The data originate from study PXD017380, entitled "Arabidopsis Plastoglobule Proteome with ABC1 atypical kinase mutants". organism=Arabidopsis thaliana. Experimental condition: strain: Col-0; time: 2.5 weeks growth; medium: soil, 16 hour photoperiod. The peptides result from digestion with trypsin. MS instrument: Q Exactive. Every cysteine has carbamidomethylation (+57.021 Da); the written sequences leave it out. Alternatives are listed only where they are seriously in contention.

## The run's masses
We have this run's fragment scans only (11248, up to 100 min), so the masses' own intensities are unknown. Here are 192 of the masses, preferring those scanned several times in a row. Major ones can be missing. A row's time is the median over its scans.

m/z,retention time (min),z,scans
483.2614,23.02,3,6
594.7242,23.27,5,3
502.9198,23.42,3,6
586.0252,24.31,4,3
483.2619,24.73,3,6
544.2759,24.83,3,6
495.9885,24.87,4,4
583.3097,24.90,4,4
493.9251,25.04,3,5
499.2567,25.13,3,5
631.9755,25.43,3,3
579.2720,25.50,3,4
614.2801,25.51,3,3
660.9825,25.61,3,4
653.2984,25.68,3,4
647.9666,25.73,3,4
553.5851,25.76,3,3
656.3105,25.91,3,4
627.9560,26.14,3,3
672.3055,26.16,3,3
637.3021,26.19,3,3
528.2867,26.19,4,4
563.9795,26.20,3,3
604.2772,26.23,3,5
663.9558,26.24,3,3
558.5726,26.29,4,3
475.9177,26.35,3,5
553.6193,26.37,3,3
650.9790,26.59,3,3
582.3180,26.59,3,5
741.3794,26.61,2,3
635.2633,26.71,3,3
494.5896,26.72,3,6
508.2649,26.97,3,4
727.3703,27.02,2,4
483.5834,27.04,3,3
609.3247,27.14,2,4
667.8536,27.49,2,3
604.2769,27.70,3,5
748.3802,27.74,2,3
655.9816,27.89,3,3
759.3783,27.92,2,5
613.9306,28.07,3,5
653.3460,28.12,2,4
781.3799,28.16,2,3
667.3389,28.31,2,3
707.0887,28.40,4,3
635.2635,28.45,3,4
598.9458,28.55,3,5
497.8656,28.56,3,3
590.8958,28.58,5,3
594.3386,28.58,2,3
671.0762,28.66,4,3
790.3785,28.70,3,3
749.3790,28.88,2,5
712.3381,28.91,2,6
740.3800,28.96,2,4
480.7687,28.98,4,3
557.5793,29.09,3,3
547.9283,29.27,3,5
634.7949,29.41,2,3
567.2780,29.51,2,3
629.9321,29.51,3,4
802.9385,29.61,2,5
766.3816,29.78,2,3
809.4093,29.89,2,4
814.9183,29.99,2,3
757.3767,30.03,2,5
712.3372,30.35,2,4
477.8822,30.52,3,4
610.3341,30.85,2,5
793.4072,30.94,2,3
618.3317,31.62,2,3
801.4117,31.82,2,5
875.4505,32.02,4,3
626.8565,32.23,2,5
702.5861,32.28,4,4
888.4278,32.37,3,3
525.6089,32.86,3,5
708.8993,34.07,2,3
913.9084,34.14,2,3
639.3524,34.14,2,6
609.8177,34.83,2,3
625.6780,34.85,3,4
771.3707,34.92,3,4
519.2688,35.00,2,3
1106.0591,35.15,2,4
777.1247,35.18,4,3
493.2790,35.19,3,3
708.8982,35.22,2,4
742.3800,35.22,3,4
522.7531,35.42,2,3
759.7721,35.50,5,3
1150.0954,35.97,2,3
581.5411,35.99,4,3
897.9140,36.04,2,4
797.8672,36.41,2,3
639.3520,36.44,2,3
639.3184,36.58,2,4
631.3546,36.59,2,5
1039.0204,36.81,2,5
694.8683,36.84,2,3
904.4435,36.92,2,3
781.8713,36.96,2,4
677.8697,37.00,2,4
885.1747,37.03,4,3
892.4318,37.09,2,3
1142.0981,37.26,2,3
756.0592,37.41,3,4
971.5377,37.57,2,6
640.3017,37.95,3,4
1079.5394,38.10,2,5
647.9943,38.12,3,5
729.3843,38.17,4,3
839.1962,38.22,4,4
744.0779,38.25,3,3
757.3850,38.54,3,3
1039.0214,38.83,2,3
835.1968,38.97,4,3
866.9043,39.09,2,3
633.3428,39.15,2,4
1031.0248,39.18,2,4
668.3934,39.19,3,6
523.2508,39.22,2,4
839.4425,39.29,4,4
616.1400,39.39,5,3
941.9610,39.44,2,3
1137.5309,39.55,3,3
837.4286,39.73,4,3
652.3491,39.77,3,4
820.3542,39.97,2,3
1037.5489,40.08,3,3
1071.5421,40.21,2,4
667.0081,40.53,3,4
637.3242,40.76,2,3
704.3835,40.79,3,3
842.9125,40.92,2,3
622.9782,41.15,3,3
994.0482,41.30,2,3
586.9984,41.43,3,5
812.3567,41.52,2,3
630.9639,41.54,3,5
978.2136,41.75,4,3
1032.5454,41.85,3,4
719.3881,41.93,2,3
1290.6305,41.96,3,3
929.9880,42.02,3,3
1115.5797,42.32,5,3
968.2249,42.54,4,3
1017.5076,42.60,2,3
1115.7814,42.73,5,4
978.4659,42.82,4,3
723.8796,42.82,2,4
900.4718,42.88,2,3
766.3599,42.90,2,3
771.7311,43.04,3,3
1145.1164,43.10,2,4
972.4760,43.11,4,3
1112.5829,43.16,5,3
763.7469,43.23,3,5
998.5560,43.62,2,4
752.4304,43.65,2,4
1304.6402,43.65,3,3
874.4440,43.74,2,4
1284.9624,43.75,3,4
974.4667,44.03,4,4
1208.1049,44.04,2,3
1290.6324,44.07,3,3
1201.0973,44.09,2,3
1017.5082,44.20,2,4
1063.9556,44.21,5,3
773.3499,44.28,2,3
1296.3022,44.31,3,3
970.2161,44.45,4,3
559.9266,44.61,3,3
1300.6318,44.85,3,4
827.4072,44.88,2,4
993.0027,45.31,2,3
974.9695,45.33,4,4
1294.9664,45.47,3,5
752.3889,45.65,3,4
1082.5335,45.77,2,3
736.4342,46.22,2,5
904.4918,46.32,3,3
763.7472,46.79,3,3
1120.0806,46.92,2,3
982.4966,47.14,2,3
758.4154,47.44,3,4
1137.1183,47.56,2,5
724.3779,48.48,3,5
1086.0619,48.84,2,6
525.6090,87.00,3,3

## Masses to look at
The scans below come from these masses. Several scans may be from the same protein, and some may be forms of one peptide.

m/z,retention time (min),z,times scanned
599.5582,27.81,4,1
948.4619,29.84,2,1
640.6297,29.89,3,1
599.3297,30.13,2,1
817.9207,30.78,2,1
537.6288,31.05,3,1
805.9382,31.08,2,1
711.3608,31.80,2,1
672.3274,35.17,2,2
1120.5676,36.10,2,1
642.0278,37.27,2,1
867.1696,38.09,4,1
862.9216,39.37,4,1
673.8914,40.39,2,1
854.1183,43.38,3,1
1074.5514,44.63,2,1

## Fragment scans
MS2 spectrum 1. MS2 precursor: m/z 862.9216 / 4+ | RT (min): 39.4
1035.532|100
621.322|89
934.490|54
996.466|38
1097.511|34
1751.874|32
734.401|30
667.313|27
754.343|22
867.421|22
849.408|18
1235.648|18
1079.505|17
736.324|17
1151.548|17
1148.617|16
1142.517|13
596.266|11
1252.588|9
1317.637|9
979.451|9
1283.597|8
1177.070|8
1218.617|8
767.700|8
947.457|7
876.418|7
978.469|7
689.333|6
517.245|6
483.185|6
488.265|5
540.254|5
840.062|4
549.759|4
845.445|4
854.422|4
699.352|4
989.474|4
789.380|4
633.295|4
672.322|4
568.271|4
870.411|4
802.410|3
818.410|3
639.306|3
Fragment matches:
m/z 483.19: b4
m/z 517.25: int. PYQQ
m/z 540.25: b10-H2O++
m/z 568.27: a5
m/z 596.27: b5
m/z 621.32: y5
m/z 633.30: b11-H2O++
m/z 667.31: b6
m/z 734.40: y6
m/z 736.32: b7-H2O
m/z 754.34: b7
m/z 767.70: b20+++
m/z 818.41: y21+++
m/z 845.45: y7-H2O
m/z 849.41: b15++
m/z 867.42: b8
m/z 934.49: y8
m/z 978.47: b9-H2O
m/z 979.45: b17++
m/z 996.47: b9
m/z 1035.53: y9
m/z 1079.51: b10-H2O
m/z 1097.51: b10
m/z 1142.52: b20-NH3++
m/z 1148.62: y10
m/z 1218.62: y11-NH3
m/z 1235.65: y11
m/z 1283.60: b11
m/z 1751.87: y15
Peptide: HSEELASLETWDNGKPYQQSLTAEIPMFAR
How sure: near certain, 99%
Close rivals: -
Protein: Aldehyde dehydrogenase family 2 member B4, mitochondrial (ALDH2B4, Q9SU63)

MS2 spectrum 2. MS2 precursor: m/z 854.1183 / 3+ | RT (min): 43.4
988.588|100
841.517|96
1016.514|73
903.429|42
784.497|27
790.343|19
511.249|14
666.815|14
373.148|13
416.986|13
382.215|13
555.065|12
Fragment matches:
m/z 784.50: y7
m/z 790.34: b7
m/z 841.52: y8
m/z 903.43: b8
m/z 988.59: y9
m/z 1016.51: b9
Peptide: SNVKDDMLIAQDEIFGPVQSILK
How sure: very likely, 90%
Close rivals: -
Protein: Aldehyde dehydrogenase family 2 member B4, mitochondrial (ALDH2B4, Q9SU63)

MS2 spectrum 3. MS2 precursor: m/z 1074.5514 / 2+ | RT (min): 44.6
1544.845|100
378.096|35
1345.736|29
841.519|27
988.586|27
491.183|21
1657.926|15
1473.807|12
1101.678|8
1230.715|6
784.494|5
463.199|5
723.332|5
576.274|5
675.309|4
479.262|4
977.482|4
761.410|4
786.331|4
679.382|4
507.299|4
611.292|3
Relative to scan 2, the neutral mass is about 412.24 Da lighter. Shared peaks include that scan's y7, y8 and y9. Moved by the same mass: that scan's b7 to 378.10 (b3 here), b8 to 491.18 (b4 here).
Fragment matches:
m/z 378.10: b3
m/z 491.18: b4
m/z 675.31: b6
m/z 784.49: y7
m/z 786.33: b7-NH3
m/z 841.52: y8
m/z 988.59: y9
m/z 1101.68: y10
m/z 1230.72: y11
m/z 1345.74: y12
m/z 1473.81: y13
m/z 1544.85: y14
m/z 1657.93: y15
Peptide: DDM[+15.9949]LIAQDEIFGPVQSILK
How sure: near certain, 99%
Close rivals: -
Protein: Aldehyde dehydrogenase family 2 member B4, mitochondrial (ALDH2B4, Q9SU63)

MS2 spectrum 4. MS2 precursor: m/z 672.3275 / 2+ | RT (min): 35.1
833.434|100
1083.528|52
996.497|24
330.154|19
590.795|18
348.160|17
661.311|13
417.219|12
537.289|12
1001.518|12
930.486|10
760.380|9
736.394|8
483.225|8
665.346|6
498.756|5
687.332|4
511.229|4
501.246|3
Fragment matches:
m/z 348.16: b3
m/z 417.22: y7++
m/z 498.76: y8++
m/z 501.25: int. PAQFG
m/z 537.29: y4
m/z 590.80: y10++
m/z 661.31: b6-H2O
m/z 665.35: y5
m/z 687.33: int. PAQFGW
m/z 833.43: y7
m/z 996.50: y8
m/z 1083.53: y9
Peptide: YPSYPAQFGWK
How sure: near certain, 99%
Close rivals: -
Protein: Beta-amylase 2, chloroplastic (BAM2, O65258)

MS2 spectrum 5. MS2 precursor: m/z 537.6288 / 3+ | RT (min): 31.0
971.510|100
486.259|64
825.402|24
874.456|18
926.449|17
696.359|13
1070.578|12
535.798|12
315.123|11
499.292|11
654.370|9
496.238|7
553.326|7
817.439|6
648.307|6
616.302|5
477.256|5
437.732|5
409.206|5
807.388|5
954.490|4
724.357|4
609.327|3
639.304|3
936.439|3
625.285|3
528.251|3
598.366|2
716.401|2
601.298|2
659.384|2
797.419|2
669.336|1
Fragment matches:
m/z 437.73: y7++
m/z 477.26: y8-H2O++
m/z 486.26: y8++
m/z 535.80: y9++
m/z 553.33: y4
m/z 654.37: y5
m/z 669.34: int. PGYTHL
m/z 817.44: y6
m/z 874.46: y7
m/z 954.49: y8-NH3
m/z 971.51: y8
m/z 1070.58: y9
Peptide: NEALIVPGYTHLQR
How sure: very likely, 90%
Close rivals: -
Protein: Argininosuccinate lyase, chloroplastic (At5g10920, Q9LEU8)

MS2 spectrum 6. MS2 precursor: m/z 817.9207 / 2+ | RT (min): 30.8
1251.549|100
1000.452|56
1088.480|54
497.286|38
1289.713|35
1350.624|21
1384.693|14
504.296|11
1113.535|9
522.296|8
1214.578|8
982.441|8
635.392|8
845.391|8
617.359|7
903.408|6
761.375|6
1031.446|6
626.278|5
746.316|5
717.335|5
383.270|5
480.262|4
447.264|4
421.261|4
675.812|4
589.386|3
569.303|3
Fragment matches:
m/z 421.26: b4
m/z 504.30: b5-H2O
m/z 522.30: b5
m/z 635.39: b6
m/z 717.34: y6
m/z 761.38: y14++
m/z 903.41: y8
m/z 982.44: y9-H2O
m/z 1000.45: y9
m/z 1113.54: y10
m/z 1214.58: y11
m/z 1384.69: y13
Peptide: IHGLTIPADGNYQVH
How sure: near certain, 99%
Close rivals: -
Protein: Aldehyde dehydrogenase family 2 member B4, mitochondrial (ALDH2B4, Q9SU63)

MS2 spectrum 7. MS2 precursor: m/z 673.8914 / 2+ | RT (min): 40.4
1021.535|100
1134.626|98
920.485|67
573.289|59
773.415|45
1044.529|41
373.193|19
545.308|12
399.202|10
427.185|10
Fragment matches:
m/z 545.31: y4
m/z 773.42: y6
m/z 920.49: y7
m/z 1021.54: y8
m/z 1134.63: y9
Peptide: VLLTFVEQLER
How sure: near certain, 99%
Close rivals: -
Protein: Argininosuccinate lyase, chloroplastic (At5g10920, Q9LEU8)

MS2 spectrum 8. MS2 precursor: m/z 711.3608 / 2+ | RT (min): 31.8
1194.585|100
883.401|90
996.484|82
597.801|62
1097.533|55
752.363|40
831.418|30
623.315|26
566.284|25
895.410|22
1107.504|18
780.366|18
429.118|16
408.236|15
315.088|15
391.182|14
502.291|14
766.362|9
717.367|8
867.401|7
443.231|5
Fragment matches:
m/z 443.23: int. PTLM
m/z 597.80: y10++
m/z 623.32: y5
m/z 752.36: y6
m/z 883.40: y7
m/z 996.48: y8
m/z 1097.53: y9
m/z 1194.59: y10
Peptide: LNPTLMESQNFK
How sure: near certain, 99%
Close rivals: -
Protein: Beta-amylase 2, chloroplastic (BAM2, O65258)

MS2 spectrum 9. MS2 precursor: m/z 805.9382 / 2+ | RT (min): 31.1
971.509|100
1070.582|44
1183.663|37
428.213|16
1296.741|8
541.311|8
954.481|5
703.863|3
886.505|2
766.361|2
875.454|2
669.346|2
Fragment matches:
m/z 428.21: b4
m/z 954.48: y8-NH3
m/z 971.51: y8
m/z 1070.58: y9
m/z 1183.66: y10
m/z 1296.74: y11
Peptide: NEALIVPGYTHLQR
How sure: very likely, 90%
Close rivals: -
Protein: Argininosuccinate lyase, chloroplastic (At5g10920, Q9LEU8)

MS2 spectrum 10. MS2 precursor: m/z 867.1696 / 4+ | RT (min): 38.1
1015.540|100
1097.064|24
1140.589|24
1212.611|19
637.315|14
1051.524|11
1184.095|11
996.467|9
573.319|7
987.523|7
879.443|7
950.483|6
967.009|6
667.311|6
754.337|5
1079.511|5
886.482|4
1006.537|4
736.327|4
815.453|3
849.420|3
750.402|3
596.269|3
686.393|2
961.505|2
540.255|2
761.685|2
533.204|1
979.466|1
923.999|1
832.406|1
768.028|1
Fragment matches:
m/z 540.26: y4
m/z 573.32: y5-CH4SO
m/z 596.27: b5
m/z 637.32: y5
m/z 667.31: b6
m/z 736.33: b7-H2O
m/z 750.40: y6
m/z 754.34: b7
m/z 849.42: b8-H2O
m/z 879.44: y7
m/z 886.48: y8-CH4SO
m/z 950.48: y8
m/z 979.47: b17++
m/z 987.52: y9-CH4SO
m/z 996.47: b9
m/z 1051.52: y9
m/z 1079.51: b10-H2O
Peptide: HSEELASLETWDNGKPYQQSLTAEIPM[+15.9949]FAR picked at isotope +1
How sure: likely, 80%
Close rivals: HSEELASLETWDNGKPYQQSLTAEIP[+15.9949]MFAR picked at isotope +1 (long shot, 5%); something else (long shot, 15%)
Protein: Aldehyde dehydrogenase family 2 member B4, mitochondrial (ALDH2B4, Q9SU63)

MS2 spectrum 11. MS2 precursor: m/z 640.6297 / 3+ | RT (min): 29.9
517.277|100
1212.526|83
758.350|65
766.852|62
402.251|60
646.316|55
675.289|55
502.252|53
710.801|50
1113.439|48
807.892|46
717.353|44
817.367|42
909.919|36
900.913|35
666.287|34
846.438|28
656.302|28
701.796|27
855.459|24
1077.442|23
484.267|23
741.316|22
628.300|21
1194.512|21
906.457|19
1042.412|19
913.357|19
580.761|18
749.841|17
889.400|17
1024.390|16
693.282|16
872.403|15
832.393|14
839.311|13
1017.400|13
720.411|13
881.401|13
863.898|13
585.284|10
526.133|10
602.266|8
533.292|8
Fragment matches:
m/z 402.25: y3
m/z 517.28: y4
m/z 602.27: b12++
m/z 628.30: y5-H2O
m/z 646.32: y5
m/z 666.29: y12-H2O++
m/z 675.29: y12++
m/z 701.80: y13-H2O++
m/z 710.80: y13++
m/z 717.35: y6
m/z 758.35: y14-H2O++
m/z 807.89: y15-H2O++
m/z 832.39: y7
m/z 872.40: y16-H2O++
m/z 881.40: y16++
m/z 889.40: y8
m/z 900.91: y17-H2O++
m/z 909.92: y17++
m/z 1024.39: y9-H2O
m/z 1042.41: y9
m/z 1113.44: y10
m/z 1194.51: y11-H2O
m/z 1212.53: y11
Peptide: TGEVIAHVAEGDAEDINR + an aluminium ion in place of three protons (+23.958 Da) (site open)
How sure: very likely, 90%
Close rivals: -
Protein: Aldehyde dehydrogenase family 2 member B4, mitochondrial (ALDH2B4, Q9SU63)

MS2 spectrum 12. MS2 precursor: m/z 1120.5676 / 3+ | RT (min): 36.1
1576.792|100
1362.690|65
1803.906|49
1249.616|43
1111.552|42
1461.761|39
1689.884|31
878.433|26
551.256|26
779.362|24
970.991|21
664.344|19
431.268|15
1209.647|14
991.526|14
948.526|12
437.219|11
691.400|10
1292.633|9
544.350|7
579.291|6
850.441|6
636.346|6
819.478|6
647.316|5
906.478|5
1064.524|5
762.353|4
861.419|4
Fragment matches: no assignments
Peptide: unidentified

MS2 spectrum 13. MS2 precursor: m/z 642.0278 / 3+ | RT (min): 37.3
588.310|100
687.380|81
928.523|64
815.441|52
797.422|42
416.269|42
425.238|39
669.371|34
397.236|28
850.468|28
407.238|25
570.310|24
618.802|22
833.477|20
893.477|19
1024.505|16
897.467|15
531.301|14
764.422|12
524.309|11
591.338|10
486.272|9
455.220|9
Fragment matches: no assignments
Peptide: no confident match

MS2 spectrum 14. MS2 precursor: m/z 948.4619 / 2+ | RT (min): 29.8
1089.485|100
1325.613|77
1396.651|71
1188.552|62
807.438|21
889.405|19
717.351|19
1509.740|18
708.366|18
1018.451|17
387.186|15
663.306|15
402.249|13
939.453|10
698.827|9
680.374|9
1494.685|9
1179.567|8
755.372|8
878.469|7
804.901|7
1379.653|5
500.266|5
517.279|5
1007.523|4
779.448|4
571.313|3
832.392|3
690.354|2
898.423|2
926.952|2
Against scan 11, the neutral mass is about 23.96 Da lighter. Shared peaks include scan 11's y3, y4, y6, y7 and y8. Shifted by that mass, divided by the ion's charge: scan 11's y9 to 1018.45, y10 to 1089.49, y11 to 1188.55, y12++ to 663.31, y13++ to 698.83.
Fragment matches:
m/z 387.19: b4
m/z 402.25: y3
m/z 500.27: b5
m/z 517.28: y4
m/z 571.31: b6
m/z 663.31: y12++
m/z 680.37: a7
m/z 690.35: b7-H2O
m/z 698.83: y13++
m/z 708.37: b7
m/z 717.35: y6
m/z 755.37: y14++
m/z 779.45: a8
m/z 804.90: y15++
m/z 807.44: b8
m/z 832.39: y7
m/z 878.47: b9
m/z 889.41: y8
m/z 939.45: parent-H2O++
m/z 1007.52: b10
m/z 1018.45: y9
m/z 1089.49: y10
m/z 1179.57: b12
m/z 1188.55: y11
m/z 1325.61: y12
m/z 1379.65: b14
m/z 1396.65: y13
m/z 1494.69: b15
m/z 1509.74: y14
Peptide: TGEVIAHVAEGDAEDINR
How sure: near certain, 99%
Close rivals: -
Protein: Aldehyde dehydrogenase family 2 member B4, mitochondrial (ALDH2B4, Q9SU63)

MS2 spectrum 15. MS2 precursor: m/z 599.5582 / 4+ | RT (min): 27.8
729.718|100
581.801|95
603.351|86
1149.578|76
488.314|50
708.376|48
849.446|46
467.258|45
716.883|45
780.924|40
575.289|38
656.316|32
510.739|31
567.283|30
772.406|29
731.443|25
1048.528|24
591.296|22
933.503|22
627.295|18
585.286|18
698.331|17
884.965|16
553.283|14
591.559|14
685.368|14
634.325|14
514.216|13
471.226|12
Fragment matches:
m/z 467.26: y8++
m/z 488.31: y4
m/z 510.74: b10++
m/z 514.22: b5
m/z 567.28: b11++
m/z 575.29: y10++
m/z 581.80: y21++++
m/z 603.35: y5
m/z 627.30: b6
m/z 698.33: b7
m/z 708.38: y13-NH3++
m/z 716.88: y13++
m/z 729.72: y20+++
m/z 731.44: y6
m/z 772.41: y14-NH3++
m/z 780.92: y14++
m/z 849.45: y15++
m/z 884.97: y16++
m/z 933.50: y8
m/z 1048.53: y9
m/z 1149.58: y10
Peptide: AHASM[+15.9949]LAHQGLITDSDKDSILR
How sure: near certain, 99%
Close rivals: -
Protein: Argininosuccinate lyase, chloroplastic (At5g10920, Q9LEU8)

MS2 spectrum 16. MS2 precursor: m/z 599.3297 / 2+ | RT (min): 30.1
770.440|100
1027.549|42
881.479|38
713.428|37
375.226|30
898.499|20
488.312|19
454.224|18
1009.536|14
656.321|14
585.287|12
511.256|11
Fragment matches:
m/z 375.23: y3
m/z 488.31: y4
m/z 713.43: y6
m/z 770.44: y7
m/z 881.48: y8-NH3
m/z 898.50: y8
m/z 1009.54: y9-H2O
m/z 1027.55: y9
Peptide: GIEQGPQIDLK
How sure: near certain, 99%
Close rivals: -
Protein: Aldehyde dehydrogenase family 2 member B4, mitochondrial (ALDH2B4, Q9SU63)

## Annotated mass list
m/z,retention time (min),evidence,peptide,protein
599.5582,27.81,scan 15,AHASM[+15.9949]LAHQGLITDSDKDSILR,At5g10920
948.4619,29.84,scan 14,TGEVIAHVAEGDAEDINR,ALDH2B4
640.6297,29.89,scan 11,TGEVIAHVAEGDAEDINR with an aluminium ion in place of three protons (+23.958 Da) (unlocalised),ALDH2B4
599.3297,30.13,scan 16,GIEQGPQIDLK,ALDH2B4
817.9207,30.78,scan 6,IHGLTIPADGNYQVH,ALDH2B4
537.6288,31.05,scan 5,NEALIVPGYTHLQR,At5g10920
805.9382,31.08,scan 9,NEALIVPGYTHLQR,At5g10920
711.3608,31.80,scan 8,LNPTLMESQNFK,BAM2
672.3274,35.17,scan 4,YPSYPAQFGWK,BAM2
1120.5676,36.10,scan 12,unknown,-
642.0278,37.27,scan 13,unknown,-
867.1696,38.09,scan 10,HSEELASLETWDNGKPYQQSLTAEIPM[+15.9949]FAR picked at isotope +1 (site uncertain),ALDH2B4
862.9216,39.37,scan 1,HSEELASLETWDNGKPYQQSLTAEIPMFAR,ALDH2B4
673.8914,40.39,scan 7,VLLTFVEQLER,At5g10920
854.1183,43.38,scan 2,SNVKDDMLIAQDEIFGPVQSILK,ALDH2B4
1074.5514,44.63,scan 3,DDM[+15.9949]LIAQDEIFGPVQSILK,ALDH2B4

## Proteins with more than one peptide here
- Scans 1, 2, 3, 6, 10, 11, 14 and 16: 6 peptides of Aldehyde dehydrogenase family 2 member B4, mitochondrial (ALDH2B4, Q9SU63). These scans cover residues 82-99, 135-164, 176-190, 375-385 and 424-446 of its 538 residues.
- Scans 4 and 8: 2 peptides of Beta-amylase 2, chloroplastic (BAM2, O65258). These scans cover residues 272-282 and 502-513 of its 542 residues.
- Scans 5, 7, 9 and 15: 3 peptides of Argininosuccinate lyase, chloroplastic (At5g10920, Q9LEU8). These scans cover residues 96-117, 202-215 and 224-234 of its 517 residues.